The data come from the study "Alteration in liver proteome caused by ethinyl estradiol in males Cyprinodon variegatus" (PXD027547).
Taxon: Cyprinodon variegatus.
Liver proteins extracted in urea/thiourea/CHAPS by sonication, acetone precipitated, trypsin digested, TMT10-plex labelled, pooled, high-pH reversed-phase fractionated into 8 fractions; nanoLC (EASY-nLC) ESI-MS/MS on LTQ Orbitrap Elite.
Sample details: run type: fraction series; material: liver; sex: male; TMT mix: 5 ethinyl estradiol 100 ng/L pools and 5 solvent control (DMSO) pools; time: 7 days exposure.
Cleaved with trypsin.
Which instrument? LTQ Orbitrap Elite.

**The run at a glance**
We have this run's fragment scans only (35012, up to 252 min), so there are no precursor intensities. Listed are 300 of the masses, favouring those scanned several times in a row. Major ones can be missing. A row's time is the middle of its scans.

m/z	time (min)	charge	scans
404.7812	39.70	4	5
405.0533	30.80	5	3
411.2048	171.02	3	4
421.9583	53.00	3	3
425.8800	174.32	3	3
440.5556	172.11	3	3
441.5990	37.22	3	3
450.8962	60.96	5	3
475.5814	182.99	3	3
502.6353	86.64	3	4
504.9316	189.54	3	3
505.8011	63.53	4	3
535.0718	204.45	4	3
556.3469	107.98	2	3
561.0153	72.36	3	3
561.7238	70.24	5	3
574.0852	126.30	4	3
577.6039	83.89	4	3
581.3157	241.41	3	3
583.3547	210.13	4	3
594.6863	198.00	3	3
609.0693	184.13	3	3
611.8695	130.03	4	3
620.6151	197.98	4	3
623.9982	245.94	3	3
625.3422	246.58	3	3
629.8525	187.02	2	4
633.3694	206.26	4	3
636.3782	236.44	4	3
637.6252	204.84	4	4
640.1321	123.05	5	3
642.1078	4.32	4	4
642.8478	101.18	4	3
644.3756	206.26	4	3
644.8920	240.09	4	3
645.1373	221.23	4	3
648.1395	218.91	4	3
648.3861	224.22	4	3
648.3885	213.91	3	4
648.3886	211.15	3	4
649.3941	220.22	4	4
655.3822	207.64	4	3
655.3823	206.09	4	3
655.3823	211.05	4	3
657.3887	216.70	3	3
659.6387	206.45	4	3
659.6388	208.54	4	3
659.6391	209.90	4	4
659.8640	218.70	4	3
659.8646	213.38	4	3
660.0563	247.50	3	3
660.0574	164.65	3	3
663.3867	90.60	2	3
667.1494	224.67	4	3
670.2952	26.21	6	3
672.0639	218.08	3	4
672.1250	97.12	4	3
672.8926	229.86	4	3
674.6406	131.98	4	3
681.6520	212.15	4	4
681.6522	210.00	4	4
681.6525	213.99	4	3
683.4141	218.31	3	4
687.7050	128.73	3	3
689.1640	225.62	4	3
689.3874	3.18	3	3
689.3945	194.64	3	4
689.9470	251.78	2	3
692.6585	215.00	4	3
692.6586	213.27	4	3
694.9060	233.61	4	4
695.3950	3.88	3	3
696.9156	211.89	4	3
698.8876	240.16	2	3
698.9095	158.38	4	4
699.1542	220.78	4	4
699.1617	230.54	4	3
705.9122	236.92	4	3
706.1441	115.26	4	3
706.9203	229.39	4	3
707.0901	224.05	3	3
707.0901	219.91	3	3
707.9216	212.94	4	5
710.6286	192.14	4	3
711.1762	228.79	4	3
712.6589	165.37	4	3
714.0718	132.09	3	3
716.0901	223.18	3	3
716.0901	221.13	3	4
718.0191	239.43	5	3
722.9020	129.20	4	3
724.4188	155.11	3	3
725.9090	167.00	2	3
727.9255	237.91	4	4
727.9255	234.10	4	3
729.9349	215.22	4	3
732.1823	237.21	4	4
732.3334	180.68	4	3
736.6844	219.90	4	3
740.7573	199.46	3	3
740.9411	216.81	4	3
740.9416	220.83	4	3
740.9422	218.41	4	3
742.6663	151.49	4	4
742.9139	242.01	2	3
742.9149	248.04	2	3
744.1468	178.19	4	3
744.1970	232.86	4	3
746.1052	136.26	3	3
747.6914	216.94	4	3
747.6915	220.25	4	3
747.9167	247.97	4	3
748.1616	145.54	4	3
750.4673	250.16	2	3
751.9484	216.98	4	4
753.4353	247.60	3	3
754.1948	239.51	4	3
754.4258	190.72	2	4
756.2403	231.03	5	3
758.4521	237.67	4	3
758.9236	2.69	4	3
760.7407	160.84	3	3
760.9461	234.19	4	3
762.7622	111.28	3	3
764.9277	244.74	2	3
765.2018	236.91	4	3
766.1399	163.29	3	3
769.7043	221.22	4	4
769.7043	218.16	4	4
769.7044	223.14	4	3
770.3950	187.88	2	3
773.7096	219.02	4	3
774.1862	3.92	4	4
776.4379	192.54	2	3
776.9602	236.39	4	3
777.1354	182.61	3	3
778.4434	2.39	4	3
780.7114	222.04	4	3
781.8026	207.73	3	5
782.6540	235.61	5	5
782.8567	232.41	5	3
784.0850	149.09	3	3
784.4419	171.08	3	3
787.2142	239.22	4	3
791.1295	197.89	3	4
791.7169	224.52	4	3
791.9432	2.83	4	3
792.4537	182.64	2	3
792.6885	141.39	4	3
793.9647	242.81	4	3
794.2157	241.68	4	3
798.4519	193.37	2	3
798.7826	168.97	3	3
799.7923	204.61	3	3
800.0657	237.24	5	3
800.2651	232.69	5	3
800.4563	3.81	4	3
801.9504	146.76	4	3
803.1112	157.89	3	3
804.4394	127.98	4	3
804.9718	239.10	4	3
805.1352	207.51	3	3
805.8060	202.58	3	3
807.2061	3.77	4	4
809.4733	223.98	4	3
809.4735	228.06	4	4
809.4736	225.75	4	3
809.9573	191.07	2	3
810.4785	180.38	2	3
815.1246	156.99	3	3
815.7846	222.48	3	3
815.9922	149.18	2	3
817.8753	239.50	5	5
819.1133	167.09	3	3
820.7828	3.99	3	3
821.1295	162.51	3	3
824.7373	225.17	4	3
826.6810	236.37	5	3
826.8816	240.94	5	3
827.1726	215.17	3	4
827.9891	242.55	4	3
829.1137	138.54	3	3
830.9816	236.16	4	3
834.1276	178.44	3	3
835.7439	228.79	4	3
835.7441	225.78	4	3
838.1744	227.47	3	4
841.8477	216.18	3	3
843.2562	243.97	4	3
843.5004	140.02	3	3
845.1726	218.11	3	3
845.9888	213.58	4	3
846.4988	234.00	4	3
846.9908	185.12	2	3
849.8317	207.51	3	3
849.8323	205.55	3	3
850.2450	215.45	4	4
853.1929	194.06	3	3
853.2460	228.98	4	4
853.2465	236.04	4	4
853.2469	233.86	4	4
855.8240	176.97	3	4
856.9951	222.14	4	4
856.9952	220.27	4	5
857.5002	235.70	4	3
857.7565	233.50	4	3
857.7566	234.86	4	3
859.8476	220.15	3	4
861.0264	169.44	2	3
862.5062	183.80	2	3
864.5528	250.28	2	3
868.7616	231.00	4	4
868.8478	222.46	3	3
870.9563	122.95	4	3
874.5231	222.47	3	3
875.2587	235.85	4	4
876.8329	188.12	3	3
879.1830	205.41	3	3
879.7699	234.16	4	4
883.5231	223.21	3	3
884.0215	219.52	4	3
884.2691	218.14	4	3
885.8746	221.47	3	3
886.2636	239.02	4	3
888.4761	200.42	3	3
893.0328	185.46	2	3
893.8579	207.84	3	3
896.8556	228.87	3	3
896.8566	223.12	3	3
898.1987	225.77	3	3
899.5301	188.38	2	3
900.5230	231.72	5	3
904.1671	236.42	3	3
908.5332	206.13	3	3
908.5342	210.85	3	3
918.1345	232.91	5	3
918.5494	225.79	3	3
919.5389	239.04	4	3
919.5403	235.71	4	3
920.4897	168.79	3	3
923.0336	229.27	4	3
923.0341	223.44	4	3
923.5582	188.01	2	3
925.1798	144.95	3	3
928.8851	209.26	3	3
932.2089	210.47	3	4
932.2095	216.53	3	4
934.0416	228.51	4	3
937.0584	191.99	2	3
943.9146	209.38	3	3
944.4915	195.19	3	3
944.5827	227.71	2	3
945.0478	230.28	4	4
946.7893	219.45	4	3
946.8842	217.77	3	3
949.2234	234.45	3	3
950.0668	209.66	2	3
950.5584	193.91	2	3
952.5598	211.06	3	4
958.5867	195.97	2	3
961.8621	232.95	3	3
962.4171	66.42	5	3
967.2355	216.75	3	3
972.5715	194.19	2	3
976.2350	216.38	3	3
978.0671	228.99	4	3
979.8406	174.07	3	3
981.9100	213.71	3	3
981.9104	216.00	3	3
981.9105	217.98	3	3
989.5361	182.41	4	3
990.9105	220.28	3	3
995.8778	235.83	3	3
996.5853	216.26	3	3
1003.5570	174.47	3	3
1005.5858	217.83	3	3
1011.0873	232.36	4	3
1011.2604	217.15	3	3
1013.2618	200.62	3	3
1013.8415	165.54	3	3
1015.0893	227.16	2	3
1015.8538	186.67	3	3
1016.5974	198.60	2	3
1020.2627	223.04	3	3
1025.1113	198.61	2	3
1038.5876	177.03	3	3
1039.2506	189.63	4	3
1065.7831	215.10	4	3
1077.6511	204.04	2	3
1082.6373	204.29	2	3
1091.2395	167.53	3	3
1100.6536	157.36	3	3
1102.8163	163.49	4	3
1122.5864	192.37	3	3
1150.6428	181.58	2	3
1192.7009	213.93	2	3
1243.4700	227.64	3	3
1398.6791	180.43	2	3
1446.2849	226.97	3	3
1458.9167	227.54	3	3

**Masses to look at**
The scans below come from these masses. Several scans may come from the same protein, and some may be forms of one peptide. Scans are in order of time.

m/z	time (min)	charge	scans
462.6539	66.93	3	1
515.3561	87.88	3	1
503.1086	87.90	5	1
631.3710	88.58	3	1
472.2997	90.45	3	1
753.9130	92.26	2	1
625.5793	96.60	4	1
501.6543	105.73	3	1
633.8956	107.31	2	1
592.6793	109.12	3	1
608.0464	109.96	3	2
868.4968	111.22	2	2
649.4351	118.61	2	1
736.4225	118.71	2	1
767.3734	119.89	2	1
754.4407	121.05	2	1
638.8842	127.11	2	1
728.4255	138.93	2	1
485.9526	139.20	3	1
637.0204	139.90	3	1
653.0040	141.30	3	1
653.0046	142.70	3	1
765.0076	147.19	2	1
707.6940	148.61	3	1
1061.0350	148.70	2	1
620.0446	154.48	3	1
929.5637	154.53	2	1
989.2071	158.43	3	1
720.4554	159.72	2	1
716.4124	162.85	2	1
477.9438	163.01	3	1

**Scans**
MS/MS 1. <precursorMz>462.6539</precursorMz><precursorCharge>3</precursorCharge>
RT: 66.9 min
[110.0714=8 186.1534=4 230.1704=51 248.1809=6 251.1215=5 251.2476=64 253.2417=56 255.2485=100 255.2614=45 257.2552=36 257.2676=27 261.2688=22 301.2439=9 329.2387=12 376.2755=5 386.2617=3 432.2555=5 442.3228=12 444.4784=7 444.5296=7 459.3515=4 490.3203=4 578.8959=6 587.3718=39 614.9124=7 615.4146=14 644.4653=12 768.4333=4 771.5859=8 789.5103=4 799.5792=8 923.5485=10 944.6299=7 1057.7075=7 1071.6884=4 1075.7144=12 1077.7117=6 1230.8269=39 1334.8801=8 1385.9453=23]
Best match: [TMT6plex]-VLK[TMT6plex]PGGK[TMT6plex] - 98%
Source protein: Anamorsin (CIAPIN1, A0A3Q2G0S1)
Fragment assignments: {"tag ion": 230.17, "a1": 301.24, "b1": 329.24, "y1": 376.28, "b2": 442.32, "y3": 490.32, "y4": 587.37, "a3": 771.59, "b3": 799.58, "y5": 944.63, "y6": 1057.71, "p": 1385.95}

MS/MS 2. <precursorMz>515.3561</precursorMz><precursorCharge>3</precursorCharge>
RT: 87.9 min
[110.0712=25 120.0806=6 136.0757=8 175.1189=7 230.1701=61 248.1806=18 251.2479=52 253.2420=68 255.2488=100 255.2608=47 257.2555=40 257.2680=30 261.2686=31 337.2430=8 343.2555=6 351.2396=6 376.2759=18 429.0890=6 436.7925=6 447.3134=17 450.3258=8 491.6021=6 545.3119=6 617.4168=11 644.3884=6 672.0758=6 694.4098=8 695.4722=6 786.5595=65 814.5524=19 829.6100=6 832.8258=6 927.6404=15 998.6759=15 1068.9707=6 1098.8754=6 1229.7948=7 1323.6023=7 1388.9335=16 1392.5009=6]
Best match: [TMT6plex]-K[TMT6plex]NLIAVAK[TMT6plex] - 99%
Source protein: Vesicle amine transport 1 (A0A3Q2CWL1)
Fragment assignments: {"tag ion": 230.17, "b2^2+": 351.24, "y1": 376.28, "y2": 447.31, "y4": 617.42, "a3": 786.56, "b3": 814.55, "b4": 927.64, "b5": 998.68}

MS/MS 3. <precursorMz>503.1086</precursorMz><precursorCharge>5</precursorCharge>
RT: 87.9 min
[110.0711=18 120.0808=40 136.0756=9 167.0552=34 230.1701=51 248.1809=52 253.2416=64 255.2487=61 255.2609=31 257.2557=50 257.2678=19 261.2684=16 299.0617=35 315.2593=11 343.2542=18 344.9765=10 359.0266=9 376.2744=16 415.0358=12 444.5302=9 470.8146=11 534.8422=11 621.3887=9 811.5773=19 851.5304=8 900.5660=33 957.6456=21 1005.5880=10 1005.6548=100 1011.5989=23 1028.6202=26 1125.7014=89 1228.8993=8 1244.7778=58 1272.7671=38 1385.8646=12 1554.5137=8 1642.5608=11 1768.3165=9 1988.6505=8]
Best match: not identified

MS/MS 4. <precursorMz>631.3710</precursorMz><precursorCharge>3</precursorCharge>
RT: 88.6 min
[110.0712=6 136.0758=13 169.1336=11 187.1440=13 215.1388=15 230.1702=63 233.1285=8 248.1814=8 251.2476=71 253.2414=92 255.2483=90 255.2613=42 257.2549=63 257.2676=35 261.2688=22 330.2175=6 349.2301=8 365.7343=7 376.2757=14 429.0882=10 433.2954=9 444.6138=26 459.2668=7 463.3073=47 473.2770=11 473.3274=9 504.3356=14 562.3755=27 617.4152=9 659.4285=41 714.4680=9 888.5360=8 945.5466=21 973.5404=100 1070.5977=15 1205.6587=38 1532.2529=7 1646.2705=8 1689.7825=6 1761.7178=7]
Best match: [TMT6plex]-RIC[Carbamidomethyl]VTGGPYPVSK[TMT6plex] - 90%
Source protein: Retinol dehydrogenase 7-like (A0A3Q2CP54)
Fragment assignments: {"imm. Y": 136.08, "tag ion": 230.17, "y4^2+": 330.22, "y1": 376.28, "y2": 463.31, "y3": 562.38, "y4": 659.43, "a7": 945.55, "b7": 973.54, "b8": 1070.60}

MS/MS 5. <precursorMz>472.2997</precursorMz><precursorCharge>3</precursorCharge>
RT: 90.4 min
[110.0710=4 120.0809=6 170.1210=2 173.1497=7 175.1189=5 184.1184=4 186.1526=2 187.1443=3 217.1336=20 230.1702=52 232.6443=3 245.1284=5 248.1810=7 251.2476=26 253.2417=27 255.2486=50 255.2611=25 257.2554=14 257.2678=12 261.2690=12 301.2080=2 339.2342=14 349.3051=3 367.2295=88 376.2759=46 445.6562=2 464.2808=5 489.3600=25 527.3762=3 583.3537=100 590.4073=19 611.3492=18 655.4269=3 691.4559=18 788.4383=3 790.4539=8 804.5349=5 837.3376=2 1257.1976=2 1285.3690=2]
Best match: [TMT6plex]-HPFLTTLK[TMT6plex] - 99%
Source protein: non-specific serine/threonine protein kinase (A0A3Q2DB85)
Fragment assignments: {"imm. H": 110.07, "imm. F": 120.08, "b1^2+": 184.12, "int PF-CO": 217.13, "tag ion": 230.17, "b2^2+": 232.64, "int PF": 245.13, "a1": 339.23, "b1": 367.23, "y1": 376.28, "b2": 464.28, "y2": 489.36, "a3": 583.35, "y3": 590.41, "b3": 611.35, "y4": 691.46, "y5": 804.53}

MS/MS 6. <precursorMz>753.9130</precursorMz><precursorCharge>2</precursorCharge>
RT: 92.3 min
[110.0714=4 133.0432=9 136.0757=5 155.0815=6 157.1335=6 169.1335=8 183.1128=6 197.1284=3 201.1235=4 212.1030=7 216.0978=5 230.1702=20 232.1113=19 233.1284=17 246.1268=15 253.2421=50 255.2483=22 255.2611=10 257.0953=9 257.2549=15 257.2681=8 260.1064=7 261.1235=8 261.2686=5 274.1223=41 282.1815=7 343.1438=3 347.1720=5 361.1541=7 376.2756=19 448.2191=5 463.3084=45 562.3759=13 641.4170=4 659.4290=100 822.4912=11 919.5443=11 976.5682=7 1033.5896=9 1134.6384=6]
Against scan 4, this peptide measures about 385.28 Da lighter. Recurring here: scan 4's y1, y2, y3 and y4.
Best match: IC[Carbamidomethyl]VTGGPYPVSK[TMT6plex] - 99%
Source protein: Retinol dehydrogenase 7-like (A0A3Q2CP54)
Fragment assignments: {"imm. C(cam)": 133.04, "imm. Y": 136.08, "int GP": 155.08, "int PV-CO": 169.13, "int VT-H2O": 183.11, "int PV": 197.13, "int VT": 201.12, "int GGP": 212.10, "int TGG": 216.10, "tag ion": 230.17, "int C[Carbamidomethyl]V-CO": 232.11, "int PY-CO": 233.13, "a2": 246.13, "int C[Carbamidomethyl]V": 260.11, "int PY": 261.12, "b2": 274.12, "int C[Carbamidomethyl]VT-H2O": 343.14, "int C[Carbamidomethyl]VT": 361.15, "y1": 376.28, "y2": 463.31, "y3": 562.38, "y4-H2O": 641.42, "y4": 659.43, "y5": 822.49, "y6": 919.54, "y7": 976.57, "y8": 1033.59, "y9": 1134.64}

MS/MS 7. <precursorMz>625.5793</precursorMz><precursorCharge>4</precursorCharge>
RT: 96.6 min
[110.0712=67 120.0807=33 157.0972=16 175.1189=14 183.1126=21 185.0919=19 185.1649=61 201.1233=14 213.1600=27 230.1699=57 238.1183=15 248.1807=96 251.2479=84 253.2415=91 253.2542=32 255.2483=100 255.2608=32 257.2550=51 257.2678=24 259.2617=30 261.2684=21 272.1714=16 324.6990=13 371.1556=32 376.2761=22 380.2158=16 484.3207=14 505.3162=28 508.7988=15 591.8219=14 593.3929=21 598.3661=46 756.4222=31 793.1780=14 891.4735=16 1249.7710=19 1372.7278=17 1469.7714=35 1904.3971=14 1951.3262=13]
Best match: unassigned

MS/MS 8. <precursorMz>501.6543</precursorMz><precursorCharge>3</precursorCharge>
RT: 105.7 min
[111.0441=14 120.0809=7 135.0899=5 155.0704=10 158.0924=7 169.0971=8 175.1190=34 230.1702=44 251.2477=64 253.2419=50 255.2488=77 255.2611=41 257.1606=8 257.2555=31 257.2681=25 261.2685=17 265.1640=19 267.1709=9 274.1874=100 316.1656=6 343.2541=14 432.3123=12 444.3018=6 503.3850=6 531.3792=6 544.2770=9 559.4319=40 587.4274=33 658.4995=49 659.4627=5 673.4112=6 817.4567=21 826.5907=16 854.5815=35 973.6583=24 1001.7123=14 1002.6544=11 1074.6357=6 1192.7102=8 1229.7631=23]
Best match: [TMT6plex]-K[TMT6plex]VPAFLDVR - 99%
Source protein: Neutral cholesterol ester hydrolase 1 (A0A3Q2DBA8)
Fragment assignments: {"imm. F": 120.08, "y1-NH3": 158.09, "y1": 175.12, "tag ion": 230.17, "y2-NH3": 257.16, "y2": 274.19, "int PAF": 316.17, "int PAFLD": 544.28, "a1": 559.43, "b1": 587.43, "a2": 658.50, "y7": 817.46, "a4": 826.59, "b4": 854.58, "b7": 1229.76}

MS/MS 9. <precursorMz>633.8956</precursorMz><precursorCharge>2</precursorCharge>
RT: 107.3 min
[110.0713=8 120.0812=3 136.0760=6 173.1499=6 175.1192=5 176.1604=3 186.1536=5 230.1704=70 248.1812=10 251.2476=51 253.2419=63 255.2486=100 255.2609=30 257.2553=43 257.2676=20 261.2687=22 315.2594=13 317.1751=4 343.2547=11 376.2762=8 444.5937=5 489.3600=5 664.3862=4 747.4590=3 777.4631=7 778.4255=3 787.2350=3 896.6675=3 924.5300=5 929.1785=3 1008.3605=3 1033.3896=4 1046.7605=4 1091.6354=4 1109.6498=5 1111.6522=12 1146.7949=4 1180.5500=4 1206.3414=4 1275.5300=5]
Best match: [TMT6plex]-IFSSNLK[TMT6plex] - 65%; alternatively something unlisted - 35%
Source protein: Bystin-like (A0A3Q2DKE1), if the peptide is right
Fragment assignments: {"imm. F": 120.08, "tag ion": 230.17, "a1": 315.26, "b1": 343.25, "y1": 376.28, "y2": 489.36, "b4": 664.39, "y5": 777.46, "b5": 778.43, "y6": 924.53}

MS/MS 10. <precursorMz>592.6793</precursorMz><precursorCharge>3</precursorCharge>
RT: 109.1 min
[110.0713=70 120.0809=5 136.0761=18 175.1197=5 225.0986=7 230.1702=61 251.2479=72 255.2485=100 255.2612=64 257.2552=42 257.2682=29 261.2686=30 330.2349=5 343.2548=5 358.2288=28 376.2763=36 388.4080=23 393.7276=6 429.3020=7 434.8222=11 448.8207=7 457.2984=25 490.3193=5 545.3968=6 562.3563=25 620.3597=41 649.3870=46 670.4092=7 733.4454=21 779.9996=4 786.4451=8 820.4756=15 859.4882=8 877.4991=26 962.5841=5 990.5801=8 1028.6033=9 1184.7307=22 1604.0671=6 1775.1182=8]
Best match: [TMT6plex]-QVYLSGLHSWK[TMT6plex] - 99%
Source protein: carnitine O-palmitoyltransferase (A0A3Q2D2D2)
Fragment assignments: {"imm. H": 110.07, "imm. Y": 136.08, "int HS": 225.10, "tag ion": 230.17, "a1": 330.23, "b1": 358.23, "y1": 376.28, "y4^2+": 393.73, "a2": 429.30, "b2": 457.30, "y2": 562.36, "b3": 620.36, "y3": 649.39, "b4": 733.45, "y4": 786.45, "b5": 820.48, "b6-H2O": 859.49, "b6": 877.50, "a7": 962.58, "b7": 990.58}

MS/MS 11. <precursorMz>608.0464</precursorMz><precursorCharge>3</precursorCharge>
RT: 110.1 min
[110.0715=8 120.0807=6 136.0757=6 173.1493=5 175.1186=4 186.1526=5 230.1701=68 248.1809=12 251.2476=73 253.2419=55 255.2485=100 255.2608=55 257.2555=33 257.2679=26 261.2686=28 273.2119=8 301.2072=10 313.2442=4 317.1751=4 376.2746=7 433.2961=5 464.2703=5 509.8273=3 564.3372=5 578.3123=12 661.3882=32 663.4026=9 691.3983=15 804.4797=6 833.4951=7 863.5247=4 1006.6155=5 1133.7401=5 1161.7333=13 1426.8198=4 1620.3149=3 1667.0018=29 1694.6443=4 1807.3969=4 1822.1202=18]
Best match: [TMT6plex]-AYNLLK[TMT6plex]PMGK[TMT6plex] - 99%
Source protein: Vesicle amine transport 1 (A0A3Q2CWL1)
Fragment assignments: {"imm. Y": 136.08, "tag ion": 230.17, "a1": 273.21, "b1": 301.21, "y1": 376.27, "y2": 433.30, "b2": 464.27, "y5^2+": 509.83, "y3": 564.34, "b3": 578.31, "y4": 661.39, "a4": 663.40, "b4": 691.40, "b5": 804.48, "a6": 1133.74, "b6": 1161.73, "p": 1822.12}

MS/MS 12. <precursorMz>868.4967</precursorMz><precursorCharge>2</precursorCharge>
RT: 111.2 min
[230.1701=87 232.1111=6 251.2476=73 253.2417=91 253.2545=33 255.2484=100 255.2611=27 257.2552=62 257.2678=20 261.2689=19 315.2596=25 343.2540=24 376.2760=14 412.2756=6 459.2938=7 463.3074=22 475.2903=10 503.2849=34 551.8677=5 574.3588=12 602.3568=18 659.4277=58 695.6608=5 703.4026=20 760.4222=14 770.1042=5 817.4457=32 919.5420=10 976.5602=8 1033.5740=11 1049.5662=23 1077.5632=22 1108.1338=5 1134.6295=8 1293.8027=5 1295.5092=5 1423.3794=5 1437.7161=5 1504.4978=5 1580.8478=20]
Compared with scan 6, this peptide measures about 229.17 Da heavier. Recurring here: that scan's y1, y2, y4, y6, y7, y8 and y9. Moved by the same mass: scan 6's b2 to 503.28.
Best match: [TMT6plex]-IC[Carbamidomethyl]VTGGPYPVSK[TMT6plex] - 99%
Source protein: Retinol dehydrogenase 7-like (A0A3Q2CP54)
Fragment assignments: {"tag ion": 230.17, "a1": 315.26, "b1": 343.25, "y1": 376.28, "y2": 463.31, "a2": 475.29, "b2": 503.28, "a3": 574.36, "b3": 602.36, "y4": 659.43, "b4": 703.40, "b5": 760.42, "b6": 817.45, "y6": 919.54, "y7": 976.56, "y8": 1033.57, "a8": 1049.57, "b8": 1077.56, "y9": 1134.63}

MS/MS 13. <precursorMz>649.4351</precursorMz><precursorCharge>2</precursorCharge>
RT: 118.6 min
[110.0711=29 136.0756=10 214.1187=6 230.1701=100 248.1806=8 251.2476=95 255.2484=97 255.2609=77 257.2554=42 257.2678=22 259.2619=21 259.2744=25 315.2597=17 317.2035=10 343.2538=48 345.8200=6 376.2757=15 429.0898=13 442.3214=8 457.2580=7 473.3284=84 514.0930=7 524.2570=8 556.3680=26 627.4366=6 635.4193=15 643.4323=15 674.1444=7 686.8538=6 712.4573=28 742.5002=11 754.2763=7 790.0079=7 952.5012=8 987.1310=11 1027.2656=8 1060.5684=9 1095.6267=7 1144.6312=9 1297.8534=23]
Best match: [TMT6plex]-LVNVGLPK[TMT6plex] - 99%
Source protein: Bactericidal permeability-increasing protein (A0A3Q2C8H6)
Fragment assignments: {"tag ion": 230.17, "a1": 315.26, "b1": 343.25, "y1": 376.28, "b2": 442.32, "y2": 473.33, "b3": 556.37, "y4": 643.43, "b5": 712.46, "y5": 742.50, "p": 1297.85}

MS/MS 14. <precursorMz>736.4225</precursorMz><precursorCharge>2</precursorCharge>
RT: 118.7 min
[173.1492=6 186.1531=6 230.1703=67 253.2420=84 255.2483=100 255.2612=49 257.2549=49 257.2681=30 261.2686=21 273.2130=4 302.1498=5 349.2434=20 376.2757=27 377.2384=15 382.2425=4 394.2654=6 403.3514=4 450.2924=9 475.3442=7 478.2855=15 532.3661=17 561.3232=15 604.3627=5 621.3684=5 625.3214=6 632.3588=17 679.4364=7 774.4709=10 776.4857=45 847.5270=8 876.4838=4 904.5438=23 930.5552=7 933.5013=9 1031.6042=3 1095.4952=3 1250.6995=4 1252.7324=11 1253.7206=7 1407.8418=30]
Best match: [TMT6plex]-FTM[Oxidation]APFGVK[TMT6plex] - 99%
Source protein: Retinol dehydrogenase 7-like (A0A3Q2CP54)
Fragment assignments: {"tag ion": 230.17, "int PFG": 302.15, "a1": 349.24, "y1": 376.28, "b1": 377.24, "a2": 450.29, "y2": 475.34, "b2": 478.29, "y3": 532.37, "b3-CH4SO": 561.32, "b3": 625.32, "b4-CH4SO": 632.36, "y4": 679.44, "y5": 776.49, "y6": 847.53, "b6-CH4SO": 876.48, "y7-CH4SO": 930.56, "b7-CH4SO": 933.50, "y8-CH4SO": 1031.60}

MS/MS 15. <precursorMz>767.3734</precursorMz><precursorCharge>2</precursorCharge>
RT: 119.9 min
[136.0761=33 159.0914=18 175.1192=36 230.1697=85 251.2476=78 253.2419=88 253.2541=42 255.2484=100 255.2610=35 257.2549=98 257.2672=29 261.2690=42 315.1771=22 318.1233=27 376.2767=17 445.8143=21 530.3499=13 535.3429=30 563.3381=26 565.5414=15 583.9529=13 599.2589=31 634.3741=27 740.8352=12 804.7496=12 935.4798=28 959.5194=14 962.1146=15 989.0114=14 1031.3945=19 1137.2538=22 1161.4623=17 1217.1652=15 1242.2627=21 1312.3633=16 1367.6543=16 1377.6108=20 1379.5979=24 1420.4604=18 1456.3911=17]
Best match: [TMT6plex]-YGLAWDTYC[Carbamidomethyl]R - 90%
Source protein: Delta(14)-sterol reductase TM7SF2 (A0A3Q2DA06)
Fragment assignments: {"imm. Y": 136.08, "imm. W": 159.09, "y1": 175.12, "tag ion": 230.17, "y2-NH3": 318.12, "a3": 535.34, "b3": 563.34, "y4": 599.26, "b4": 634.37, "b6": 935.48}

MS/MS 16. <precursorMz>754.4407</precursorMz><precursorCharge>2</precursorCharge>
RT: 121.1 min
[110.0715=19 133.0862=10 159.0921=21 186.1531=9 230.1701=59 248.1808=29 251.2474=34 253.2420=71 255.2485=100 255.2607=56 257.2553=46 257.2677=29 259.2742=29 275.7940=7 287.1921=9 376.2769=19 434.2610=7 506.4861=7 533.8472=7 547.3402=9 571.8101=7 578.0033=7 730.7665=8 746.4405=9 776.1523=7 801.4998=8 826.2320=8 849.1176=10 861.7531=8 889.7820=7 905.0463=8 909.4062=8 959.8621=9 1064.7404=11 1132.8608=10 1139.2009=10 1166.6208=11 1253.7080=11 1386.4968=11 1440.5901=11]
Best match: [TMT6plex]-GFLQSPLC[Carbamidomethyl]K[TMT6plex] - 65%; alternatively something unlisted - 35%
Source protein: NACHT domain-containing protein (A0A3Q2DM04), if the peptide is right
Fragment assignments: {"tag ion": 230.17, "b1": 287.19, "y1": 376.28, "b2": 434.26, "b3": 547.34, "y4": 746.44}

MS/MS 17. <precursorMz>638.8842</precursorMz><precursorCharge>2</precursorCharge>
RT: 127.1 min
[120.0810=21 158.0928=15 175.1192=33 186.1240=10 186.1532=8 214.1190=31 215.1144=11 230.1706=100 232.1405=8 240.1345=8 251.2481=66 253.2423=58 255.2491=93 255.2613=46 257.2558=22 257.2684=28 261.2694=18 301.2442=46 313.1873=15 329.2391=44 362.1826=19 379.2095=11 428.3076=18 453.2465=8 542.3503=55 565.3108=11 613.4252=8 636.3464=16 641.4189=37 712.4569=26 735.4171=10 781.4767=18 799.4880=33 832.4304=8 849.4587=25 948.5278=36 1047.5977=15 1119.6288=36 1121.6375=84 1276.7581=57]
Best match: [TMT6plex]-VVNVASVFGR - 99%
Source protein: Retinol dehydrogenase 7-like (A0A3Q2CP54)
Fragment assignments: {"imm. F": 120.08, "y1-NH3": 158.09, "y1": 175.12, "int VN-CO": 186.12, "int VN": 214.12, "y2-NH3": 215.11, "tag ion": 230.17, "y2": 232.14, "a1": 301.24, "int VNV": 313.19, "b1": 329.24, "y3-NH3": 362.18, "y3": 379.21, "b2": 428.31, "b3": 542.35, "y5": 565.31, "a4": 613.43, "y6": 636.35, "b4": 641.42, "b5": 712.46, "y7": 735.42, "b6-H2O": 781.48, "b6": 799.49, "y8-NH3": 832.43, "y8": 849.46, "y9": 948.53, "p": 1276.76}

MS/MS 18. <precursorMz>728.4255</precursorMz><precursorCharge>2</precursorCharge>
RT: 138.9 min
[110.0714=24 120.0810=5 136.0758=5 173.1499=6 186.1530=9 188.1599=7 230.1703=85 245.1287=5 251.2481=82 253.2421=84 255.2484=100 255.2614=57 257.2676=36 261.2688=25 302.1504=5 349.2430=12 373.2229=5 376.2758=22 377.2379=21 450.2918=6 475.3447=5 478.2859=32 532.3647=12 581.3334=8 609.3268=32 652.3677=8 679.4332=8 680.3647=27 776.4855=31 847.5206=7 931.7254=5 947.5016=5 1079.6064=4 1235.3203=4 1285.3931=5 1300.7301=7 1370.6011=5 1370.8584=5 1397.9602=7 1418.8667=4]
Compared with scan 14, the neutral mass is about 15.99 Da lighter. Recurring here: scan 14's b1, b2, y1, y2, y3, y4, y5 and y6. Moved by the same mass: that scan's b3 to 609.33.
Best match: [TMT6plex]-FTMAPFGVK[TMT6plex] - 99%
Source protein: Retinol dehydrogenase 7-like (A0A3Q2CP54)
Fragment assignments: {"imm. F": 120.08, "tag ion": 230.17, "int PFG": 302.15, "a1": 349.24, "y1": 376.28, "b1": 377.24, "a2": 450.29, "y2": 475.34, "b2": 478.29, "y3": 532.36, "a3": 581.33, "b3": 609.33, "a4": 652.37, "y4": 679.43, "b4": 680.36, "y5": 776.49, "y6": 847.52, "y8": 1079.61}

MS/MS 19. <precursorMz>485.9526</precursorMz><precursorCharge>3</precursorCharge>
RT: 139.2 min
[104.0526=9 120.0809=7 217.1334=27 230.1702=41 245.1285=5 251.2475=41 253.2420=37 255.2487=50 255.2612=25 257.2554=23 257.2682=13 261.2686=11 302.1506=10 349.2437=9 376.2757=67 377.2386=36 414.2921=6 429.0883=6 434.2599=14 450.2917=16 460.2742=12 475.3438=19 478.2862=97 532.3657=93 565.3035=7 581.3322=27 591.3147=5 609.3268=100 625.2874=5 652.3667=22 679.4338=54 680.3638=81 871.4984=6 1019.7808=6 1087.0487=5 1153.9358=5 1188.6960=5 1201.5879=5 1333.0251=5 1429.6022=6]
The same neutral mass as scan 18, at another charge and at about the same time. Recurring here: that scan's b1, b2, b3, b4, y1, y2, y3 and y4.
Best match: [TMT6plex]-FTMAPFGVK[TMT6plex] - 99%
Source protein: Retinol dehydrogenase 7-like (A0A3Q2CP54)
Fragment assignments: {"imm. M": 104.05, "imm. F": 120.08, "int PF-CO": 217.13, "tag ion": 230.17, "int PF": 245.13, "int PFG": 302.15, "a1": 349.24, "y1": 376.28, "b1": 377.24, "a2": 450.29, "b2-H2O": 460.27, "y2": 475.34, "b2": 478.29, "y3": 532.37, "a3": 581.33, "b3-H2O": 591.31, "b3": 609.33, "a4": 652.37, "y4": 679.43, "b4": 680.36}

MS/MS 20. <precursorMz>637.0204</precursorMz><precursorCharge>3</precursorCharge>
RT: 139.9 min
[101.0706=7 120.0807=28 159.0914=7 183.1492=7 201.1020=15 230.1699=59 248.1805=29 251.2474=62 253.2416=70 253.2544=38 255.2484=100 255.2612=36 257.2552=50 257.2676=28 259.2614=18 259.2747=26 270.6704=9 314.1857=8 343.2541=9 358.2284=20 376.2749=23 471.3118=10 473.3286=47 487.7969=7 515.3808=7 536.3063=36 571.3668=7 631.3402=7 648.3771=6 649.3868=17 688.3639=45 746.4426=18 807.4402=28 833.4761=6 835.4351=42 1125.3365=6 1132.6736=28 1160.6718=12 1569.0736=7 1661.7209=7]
Best match: [TMT6plex]-QLC[Carbamidomethyl]GFLQSPLC[Carbamidomethyl]K[TMT6plex] - 99%
Source protein: NACHT domain-containing protein (A0A3Q2DM04)
Fragment assignments: {"imm. Q": 101.07, "imm. F": 120.08, "tag ion": 230.17, "b1": 358.23, "y1": 376.27, "b2": 471.31, "y2": 536.31, "b3": 631.34, "y3": 649.39, "b4": 688.36, "y4": 746.44, "a5": 807.44, "y5": 833.48, "b5": 835.44}

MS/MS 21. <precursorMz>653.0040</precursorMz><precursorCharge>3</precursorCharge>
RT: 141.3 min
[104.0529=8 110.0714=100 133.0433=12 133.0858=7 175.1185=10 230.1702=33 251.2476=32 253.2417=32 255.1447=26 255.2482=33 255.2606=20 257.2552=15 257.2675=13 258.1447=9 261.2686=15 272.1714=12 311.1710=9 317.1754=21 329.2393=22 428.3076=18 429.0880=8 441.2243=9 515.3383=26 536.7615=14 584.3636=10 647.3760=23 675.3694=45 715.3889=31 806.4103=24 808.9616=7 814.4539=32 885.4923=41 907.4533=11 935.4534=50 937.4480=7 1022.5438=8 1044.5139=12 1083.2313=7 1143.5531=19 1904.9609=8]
Best match: [TMT6plex]-VVSC[Carbamidomethyl]MEHAVSAVWPR - 99%
Source protein: Retinol dehydrogenase 7-like (A0A3Q2CP54)
Fragment assignments: {"imm. M": 104.05, "imm. H": 110.07, "imm. C(cam)": 133.04, "y1": 175.12, "tag ion": 230.17, "y2-NH3": 255.14, "int AVS": 258.14, "y2": 272.17, "b1": 329.24, "b2": 428.31, "y3-NH3": 441.22, "b3": 515.34, "b7^2+": 536.76, "a4": 647.38, "b4": 675.37, "y6": 715.39, "b5": 806.41, "y7": 814.45, "y8": 885.49, "a6": 907.45, "b6": 935.45, "y9": 1022.54, "b8": 1143.55}

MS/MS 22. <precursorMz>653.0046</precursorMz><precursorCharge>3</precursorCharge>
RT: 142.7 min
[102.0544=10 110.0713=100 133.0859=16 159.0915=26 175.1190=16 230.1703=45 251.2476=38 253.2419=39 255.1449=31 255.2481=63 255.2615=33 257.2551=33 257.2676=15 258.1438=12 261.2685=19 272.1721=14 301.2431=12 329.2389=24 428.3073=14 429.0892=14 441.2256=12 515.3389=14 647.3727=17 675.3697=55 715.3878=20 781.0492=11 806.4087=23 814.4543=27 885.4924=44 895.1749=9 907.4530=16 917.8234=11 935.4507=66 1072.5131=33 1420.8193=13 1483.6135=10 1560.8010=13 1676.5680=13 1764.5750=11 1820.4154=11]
Same precursor as scan 21. The peaks in common include that scan's b4, b5, b6, y1, y2, y6, y7 and y8.
Best match: [TMT6plex]-VVSC[Carbamidomethyl]MEHAVSAVWPR - 99%
Source protein: Retinol dehydrogenase 7-like (A0A3Q2CP54)
Fragment assignments: {"imm. E": 102.05, "imm. H": 110.07, "imm. W": 159.09, "y1": 175.12, "tag ion": 230.17, "y2-NH3": 255.14, "int AVS": 258.14, "y2": 272.17, "a1": 301.24, "b1": 329.24, "b2": 428.31, "y3-NH3": 441.23, "b3": 515.34, "a4": 647.37, "b4": 675.37, "y6": 715.39, "b5": 806.41, "y7": 814.45, "y8": 885.49, "a6": 907.45, "b6": 935.45, "b7": 1072.51}

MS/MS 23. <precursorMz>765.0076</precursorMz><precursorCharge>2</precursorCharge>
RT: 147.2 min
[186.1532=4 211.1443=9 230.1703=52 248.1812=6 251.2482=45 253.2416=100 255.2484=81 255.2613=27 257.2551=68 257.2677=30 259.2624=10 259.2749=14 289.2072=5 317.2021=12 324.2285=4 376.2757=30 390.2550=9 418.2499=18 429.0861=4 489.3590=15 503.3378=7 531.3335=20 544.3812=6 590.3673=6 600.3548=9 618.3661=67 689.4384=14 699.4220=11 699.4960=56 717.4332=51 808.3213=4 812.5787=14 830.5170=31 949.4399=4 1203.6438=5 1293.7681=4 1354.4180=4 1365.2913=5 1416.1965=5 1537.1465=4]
Best match: [TMT6plex]-STLSVLPLIK[TMT6plex] - 99%
Source protein: Retinol dehydrogenase 7-like (A0A3Q2CP54)
Fragment assignments: {"int LP": 211.14, "tag ion": 230.17, "a1": 289.21, "b1": 317.20, "int LPL": 324.23, "y1": 376.28, "a2": 390.26, "b2": 418.25, "y2": 489.36, "a3": 503.34, "b3": 531.33, "a4": 590.37, "b4-H2O": 600.35, "b4": 618.37, "a5": 689.44, "b5-H2O": 699.42, "y4": 699.50, "b5": 717.43, "y5": 812.58, "b6": 830.52}

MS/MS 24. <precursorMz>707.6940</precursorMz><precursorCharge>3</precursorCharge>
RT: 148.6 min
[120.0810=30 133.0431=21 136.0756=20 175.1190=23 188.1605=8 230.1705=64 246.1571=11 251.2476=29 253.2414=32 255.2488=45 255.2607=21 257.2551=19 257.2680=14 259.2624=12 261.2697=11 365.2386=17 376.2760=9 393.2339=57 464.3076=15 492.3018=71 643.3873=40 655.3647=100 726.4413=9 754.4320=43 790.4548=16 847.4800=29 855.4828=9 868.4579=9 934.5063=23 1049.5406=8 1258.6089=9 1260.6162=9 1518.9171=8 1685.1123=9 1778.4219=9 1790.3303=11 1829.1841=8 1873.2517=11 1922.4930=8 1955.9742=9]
Best match: [TMT6plex]-YVYVTGC[Carbamidomethyl]DSGFGNLLAR - 99%
Source protein: Retinol dehydrogenase 7-like (A0A3Q2CP54)
Fragment assignments: {"imm. F": 120.08, "imm. C(cam)": 133.04, "imm. Y": 136.08, "y1": 175.12, "tag ion": 230.17, "y2": 246.16, "a1": 365.24, "b1": 393.23, "a2": 464.31, "b2": 492.30, "y6": 643.39, "b3": 655.36, "a4": 726.44, "b4": 754.43, "y7": 790.45, "y8": 847.48, "b5": 855.48, "y9": 934.51, "y10": 1049.54}

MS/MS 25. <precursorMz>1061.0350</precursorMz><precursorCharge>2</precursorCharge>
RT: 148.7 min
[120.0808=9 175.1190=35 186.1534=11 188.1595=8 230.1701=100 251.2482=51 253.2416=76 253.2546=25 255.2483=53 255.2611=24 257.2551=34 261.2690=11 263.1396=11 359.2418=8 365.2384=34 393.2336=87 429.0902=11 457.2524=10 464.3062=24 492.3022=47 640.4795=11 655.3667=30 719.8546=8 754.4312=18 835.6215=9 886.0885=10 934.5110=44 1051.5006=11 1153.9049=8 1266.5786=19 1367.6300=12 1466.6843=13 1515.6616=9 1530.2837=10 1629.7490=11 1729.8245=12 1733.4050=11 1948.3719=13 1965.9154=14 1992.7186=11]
The same neutral mass as scan 24, in a different charge state and at about the same time. The peaks in common include scan 24's b1, b2, b3, b4, y1 and y9.
Best match: [TMT6plex]-YVYVTGC[Carbamidomethyl]DSGFGNLLAR - 99%
Source protein: Retinol dehydrogenase 7-like (A0A3Q2CP54)
Fragment assignments: {"imm. F": 120.08, "y1": 175.12, "tag ion": 230.17, "int VY": 263.14, "y3": 359.24, "a1": 365.24, "b1": 393.23, "a2": 464.31, "b2": 492.30, "b3": 655.37, "b4": 754.43, "y9": 934.51, "y12": 1266.58, "y13": 1367.63, "y14": 1466.68, "y15": 1629.75}

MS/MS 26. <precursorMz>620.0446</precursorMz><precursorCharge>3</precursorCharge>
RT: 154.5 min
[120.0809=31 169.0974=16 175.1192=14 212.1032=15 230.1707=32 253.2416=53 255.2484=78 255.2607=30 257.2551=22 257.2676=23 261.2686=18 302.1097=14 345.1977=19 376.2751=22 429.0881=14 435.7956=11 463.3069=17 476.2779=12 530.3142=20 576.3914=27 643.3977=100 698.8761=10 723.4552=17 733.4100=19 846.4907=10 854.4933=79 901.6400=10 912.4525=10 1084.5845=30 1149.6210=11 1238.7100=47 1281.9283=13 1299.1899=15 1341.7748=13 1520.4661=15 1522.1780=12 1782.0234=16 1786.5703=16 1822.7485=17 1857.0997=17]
Best match: [TMT6plex]-QTALPNPALFLSK[TMT6plex] - 99%
Source protein: NADH dehydrogenase [ubiquinone] 1 beta subcomplex subunit 10 (A0A3Q2CAA4)
Fragment assignments: {"imm. F": 120.08, "tag ion": 230.17, "y1": 376.28, "y2": 463.31, "b3": 530.31, "y3": 576.39, "b4": 643.40, "y4": 723.46, "b6": 854.49}

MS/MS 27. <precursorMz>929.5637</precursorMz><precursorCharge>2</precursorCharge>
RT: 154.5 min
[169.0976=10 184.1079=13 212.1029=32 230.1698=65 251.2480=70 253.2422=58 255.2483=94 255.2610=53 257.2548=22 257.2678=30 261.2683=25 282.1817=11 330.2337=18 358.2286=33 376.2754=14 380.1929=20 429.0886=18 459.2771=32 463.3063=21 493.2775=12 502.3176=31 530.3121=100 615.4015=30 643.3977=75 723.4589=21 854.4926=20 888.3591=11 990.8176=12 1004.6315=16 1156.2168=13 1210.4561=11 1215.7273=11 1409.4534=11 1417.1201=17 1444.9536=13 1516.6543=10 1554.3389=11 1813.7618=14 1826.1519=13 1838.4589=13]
The same neutral mass as scan 26, at another charge and at about the same time. Shared peaks include that scan's b3, b4, b6, y1, y2 and y4.
Best match: [TMT6plex]-QTALPNPALFLSK[TMT6plex] - 99%
Source protein: NADH dehydrogenase [ubiquinone] 1 beta subcomplex subunit 10 (A0A3Q2CAA4)
Fragment assignments: {"tag ion": 230.17, "int ALP": 282.18, "a1": 330.23, "b1": 358.23, "y1": 376.28, "int PNPA": 380.19, "b2": 459.28, "y2": 463.31, "int PNPAL": 493.28, "a3": 502.32, "b3": 530.31, "a4": 615.40, "b4": 643.40, "y4": 723.46, "b6": 854.49, "y7": 1004.63, "y9": 1215.73}

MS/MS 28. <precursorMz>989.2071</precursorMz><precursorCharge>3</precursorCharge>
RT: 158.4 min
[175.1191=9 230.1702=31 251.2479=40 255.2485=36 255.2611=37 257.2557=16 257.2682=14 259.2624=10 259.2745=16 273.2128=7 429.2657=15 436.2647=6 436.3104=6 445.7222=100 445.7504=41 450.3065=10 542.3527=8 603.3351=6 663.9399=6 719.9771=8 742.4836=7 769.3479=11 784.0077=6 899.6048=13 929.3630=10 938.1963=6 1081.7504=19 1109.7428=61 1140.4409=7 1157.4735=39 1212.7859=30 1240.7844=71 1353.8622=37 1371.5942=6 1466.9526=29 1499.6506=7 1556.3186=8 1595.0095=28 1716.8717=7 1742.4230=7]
Best match: [TMT6plex]-AQIK[TMT6plex]PLMLLQTIPMC[Carbamidomethyl]SSQYER - 99%
Source protein: carnitine O-palmitoyltransferase (A0A3Q2D2D2)
Fragment assignments: {"y1": 175.12, "tag ion": 230.17, "a1": 273.21, "b2": 429.27, "b4^2+": 450.31, "b3": 542.35, "y6": 769.35, "b4": 899.60, "a6": 1081.75, "b6": 1109.74, "y9-NH3": 1140.44, "y9": 1157.47, "a7": 1212.79, "b7": 1240.78, "b8": 1353.86, "y11": 1371.59, "b9": 1466.95, "y12": 1499.65, "b10": 1595.01}

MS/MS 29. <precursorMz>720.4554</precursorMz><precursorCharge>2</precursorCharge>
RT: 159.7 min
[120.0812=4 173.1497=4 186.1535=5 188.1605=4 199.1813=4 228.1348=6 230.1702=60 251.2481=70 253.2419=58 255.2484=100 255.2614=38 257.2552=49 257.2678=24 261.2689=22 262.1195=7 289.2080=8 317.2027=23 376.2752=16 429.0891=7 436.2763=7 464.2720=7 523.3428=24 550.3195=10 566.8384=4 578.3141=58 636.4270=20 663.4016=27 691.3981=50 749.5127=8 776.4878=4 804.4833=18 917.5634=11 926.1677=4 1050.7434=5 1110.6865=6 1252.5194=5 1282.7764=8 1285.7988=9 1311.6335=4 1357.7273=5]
Best match: [TMT6plex]-SFNLIIFK[TMT6plex] - 99%
Source protein: carnitine O-palmitoyltransferase (A0A3Q2D2D2)
Fragment assignments: {"imm. F": 120.08, "tag ion": 230.17, "a1": 289.21, "b1": 317.20, "y1": 376.28, "a2": 436.28, "b2": 464.27, "y2": 523.34, "a3": 550.32, "b3": 578.31, "y3": 636.43, "a4": 663.40, "b4": 691.40, "y4": 749.51, "a5": 776.49, "b5": 804.48, "b6": 917.56}

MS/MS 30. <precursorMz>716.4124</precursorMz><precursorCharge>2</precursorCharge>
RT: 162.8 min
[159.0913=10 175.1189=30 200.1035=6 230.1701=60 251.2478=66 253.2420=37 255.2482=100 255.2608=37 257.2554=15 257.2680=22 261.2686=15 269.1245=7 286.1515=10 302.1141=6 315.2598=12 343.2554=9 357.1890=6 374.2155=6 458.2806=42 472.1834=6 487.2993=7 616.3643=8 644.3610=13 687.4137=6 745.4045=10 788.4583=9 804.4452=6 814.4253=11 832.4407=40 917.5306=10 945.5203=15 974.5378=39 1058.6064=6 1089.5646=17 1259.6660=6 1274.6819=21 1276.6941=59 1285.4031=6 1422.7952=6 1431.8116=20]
Best match: [TMT6plex]-LDWTSLLAQR - 99%
Source protein: Neutral cholesterol ester hydrolase 1 (A0A3Q2DBA8)
Fragment assignments: {"imm. W": 159.09, "y1": 175.12, "tag ion": 230.17, "y2-NH3": 286.15, "a1": 315.26, "b1": 343.26, "y3-NH3": 357.19, "y3": 374.22, "b2": 458.28, "y4": 487.30, "a3": 616.36, "b3": 644.36, "y6": 687.41, "b4": 745.40, "y7": 788.46, "a5": 804.45, "b5-H2O": 814.43, "b5": 832.44, "a6": 917.53, "b6": 945.52, "y8": 974.54, "b7": 1058.61, "y9": 1089.56, "p": 1431.81}

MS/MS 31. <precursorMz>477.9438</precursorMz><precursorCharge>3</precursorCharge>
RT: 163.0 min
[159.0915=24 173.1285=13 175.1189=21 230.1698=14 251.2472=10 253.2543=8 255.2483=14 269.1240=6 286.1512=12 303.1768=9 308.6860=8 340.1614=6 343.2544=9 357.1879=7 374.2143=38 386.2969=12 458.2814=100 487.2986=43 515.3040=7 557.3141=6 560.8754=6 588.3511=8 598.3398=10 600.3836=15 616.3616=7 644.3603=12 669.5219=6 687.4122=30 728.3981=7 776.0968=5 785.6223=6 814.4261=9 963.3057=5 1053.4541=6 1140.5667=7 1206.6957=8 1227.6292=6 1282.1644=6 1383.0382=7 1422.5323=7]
The same neutral mass as scan 30, at another charge and at about the same time. Shared peaks include scan 30's b1, b2, b3, y1, y3, y4 and y6.
Best match: [TMT6plex]-LDWTSLLAQR - 99%
Source protein: Neutral cholesterol ester hydrolase 1 (A0A3Q2DBA8)
Fragment assignments: {"imm. W": 159.09, "y1": 175.12, "tag ion": 230.17, "y2-NH3": 286.15, "y2": 303.18, "b1": 343.25, "y3-NH3": 357.19, "y3": 374.21, "b2": 458.28, "y4": 487.30, "y5": 600.38, "a3": 616.36, "b3": 644.36, "y6": 687.41, "b5-H2O": 814.43}

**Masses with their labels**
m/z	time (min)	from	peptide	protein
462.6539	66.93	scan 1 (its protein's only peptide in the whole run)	[TMT6plex]-VLK[TMT6plex]PGGK[TMT6plex]	CIAPIN1 (rests on one peptide)
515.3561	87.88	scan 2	[TMT6plex]-K[TMT6plex]NLIAVAK[TMT6plex]	Vesicle amine transport 1 (A0A3Q2CWL1)
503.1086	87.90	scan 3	no label	-
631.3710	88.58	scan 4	[TMT6plex]-RIC[Carbamidomethyl]VTGGPYPVSK[TMT6plex]	Retinol dehydrogenase 7-like (A0A3Q2CP54)
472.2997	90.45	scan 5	[TMT6plex]-HPFLTTLK[TMT6plex]	non-specific serine/threonine protein kinase (A0A3Q2DB85)
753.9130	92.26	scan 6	IC[Carbamidomethyl]VTGGPYPVSK[TMT6plex]	Retinol dehydrogenase 7-like (A0A3Q2CP54)
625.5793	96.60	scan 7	no label	-
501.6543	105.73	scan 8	[TMT6plex]-K[TMT6plex]VPAFLDVR	Neutral cholesterol ester hydrolase 1 (A0A3Q2DBA8)
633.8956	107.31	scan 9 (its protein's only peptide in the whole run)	[TMT6plex]-IFSSNLK[TMT6plex] (uncertain)	Bystin-like (A0A3Q2DKE1), if the peptide is right (rests on one peptide)
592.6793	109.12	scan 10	[TMT6plex]-QVYLSGLHSWK[TMT6plex]	carnitine O-palmitoyltransferase (A0A3Q2D2D2)
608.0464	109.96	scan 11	[TMT6plex]-AYNLLK[TMT6plex]PMGK[TMT6plex]	Vesicle amine transport 1 (A0A3Q2CWL1)
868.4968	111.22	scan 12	[TMT6plex]-IC[Carbamidomethyl]VTGGPYPVSK[TMT6plex]	Retinol dehydrogenase 7-like (A0A3Q2CP54)
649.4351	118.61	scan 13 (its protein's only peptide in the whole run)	[TMT6plex]-LVNVGLPK[TMT6plex]	Bactericidal permeability-increasing protein (A0A3Q2C8H6) (rests on one peptide)
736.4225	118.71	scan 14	[TMT6plex]-FTM[Oxidation]APFGVK[TMT6plex]	Retinol dehydrogenase 7-like (A0A3Q2CP54)
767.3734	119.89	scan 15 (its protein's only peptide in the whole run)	[TMT6plex]-YGLAWDTYC[Carbamidomethyl]R	Delta(14)-sterol reductase TM7SF2 (A0A3Q2DA06) (rests on one peptide)
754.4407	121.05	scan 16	[TMT6plex]-GFLQSPLC[Carbamidomethyl]K[TMT6plex] (uncertain)	NACHT domain-containing protein (A0A3Q2DM04), if the peptide is right
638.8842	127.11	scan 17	[TMT6plex]-VVNVASVFGR	Retinol dehydrogenase 7-like (A0A3Q2CP54)
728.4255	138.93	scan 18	[TMT6plex]-FTMAPFGVK[TMT6plex]	Retinol dehydrogenase 7-like (A0A3Q2CP54)
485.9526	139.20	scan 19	[TMT6plex]-FTMAPFGVK[TMT6plex]	Retinol dehydrogenase 7-like (A0A3Q2CP54)
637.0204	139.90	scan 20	[TMT6plex]-QLC[Carbamidomethyl]GFLQSPLC[Carbamidomethyl]K[TMT6plex]	NACHT domain-containing protein (A0A3Q2DM04)
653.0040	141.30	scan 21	[TMT6plex]-VVSC[Carbamidomethyl]MEHAVSAVWPR	Retinol dehydrogenase 7-like (A0A3Q2CP54)
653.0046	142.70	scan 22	[TMT6plex]-VVSC[Carbamidomethyl]MEHAVSAVWPR	Retinol dehydrogenase 7-like (A0A3Q2CP54)
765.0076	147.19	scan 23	[TMT6plex]-STLSVLPLIK[TMT6plex]	Retinol dehydrogenase 7-like (A0A3Q2CP54)
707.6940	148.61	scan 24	[TMT6plex]-YVYVTGC[Carbamidomethyl]DSGFGNLLAR	Retinol dehydrogenase 7-like (A0A3Q2CP54)
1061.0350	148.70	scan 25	[TMT6plex]-YVYVTGC[Carbamidomethyl]DSGFGNLLAR	Retinol dehydrogenase 7-like (A0A3Q2CP54)
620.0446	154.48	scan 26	[TMT6plex]-QTALPNPALFLSK[TMT6plex]	NADH dehydrogenase [ubiquinone] 1 beta subcomplex subunit 10 (A0A3Q2CAA4)
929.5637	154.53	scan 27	[TMT6plex]-QTALPNPALFLSK[TMT6plex]	NADH dehydrogenase [ubiquinone] 1 beta subcomplex subunit 10 (A0A3Q2CAA4)
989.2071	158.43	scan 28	[TMT6plex]-AQIK[TMT6plex]PLMLLQTIPMC[Carbamidomethyl]SSQYER	carnitine O-palmitoyltransferase (A0A3Q2D2D2)
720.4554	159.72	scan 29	[TMT6plex]-SFNLIIFK[TMT6plex]	carnitine O-palmitoyltransferase (A0A3Q2D2D2)
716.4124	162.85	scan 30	[TMT6plex]-LDWTSLLAQR	Neutral cholesterol ester hydrolase 1 (A0A3Q2DBA8)
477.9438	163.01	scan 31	[TMT6plex]-LDWTSLLAQR	Neutral cholesterol ester hydrolase 1 (A0A3Q2DBA8)

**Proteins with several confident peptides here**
- Scans 2 and 11: 2 peptides of Vesicle amine transport 1 (A0A3Q2CWL1). These scans cover residues 280-289 and 304-311 of its 468 residues.
- Scans 4, 6, 12, 14, 17, 18, 19, 21, 22, 23, 24 and 25: 7 peptides of Retinol dehydrogenase 7-like (A0A3Q2CP54). These scans cover residues 31-47, 144-153, 159-180, 192-200 and 265-279 of its 319 residues.
- Scans 8, 30 and 31: 2 peptides of Neutral cholesterol ester hydrolase 1 (A0A3Q2DBA8). These scans cover residues 297-306 and 326-334 of its 419 residues.
- Scans 10, 28 and 29: 3 peptides of carnitine O-palmitoyltransferase (A0A3Q2D2D2). These scans cover residues 30-40, 290-310 and 456-463 of its 771 residues.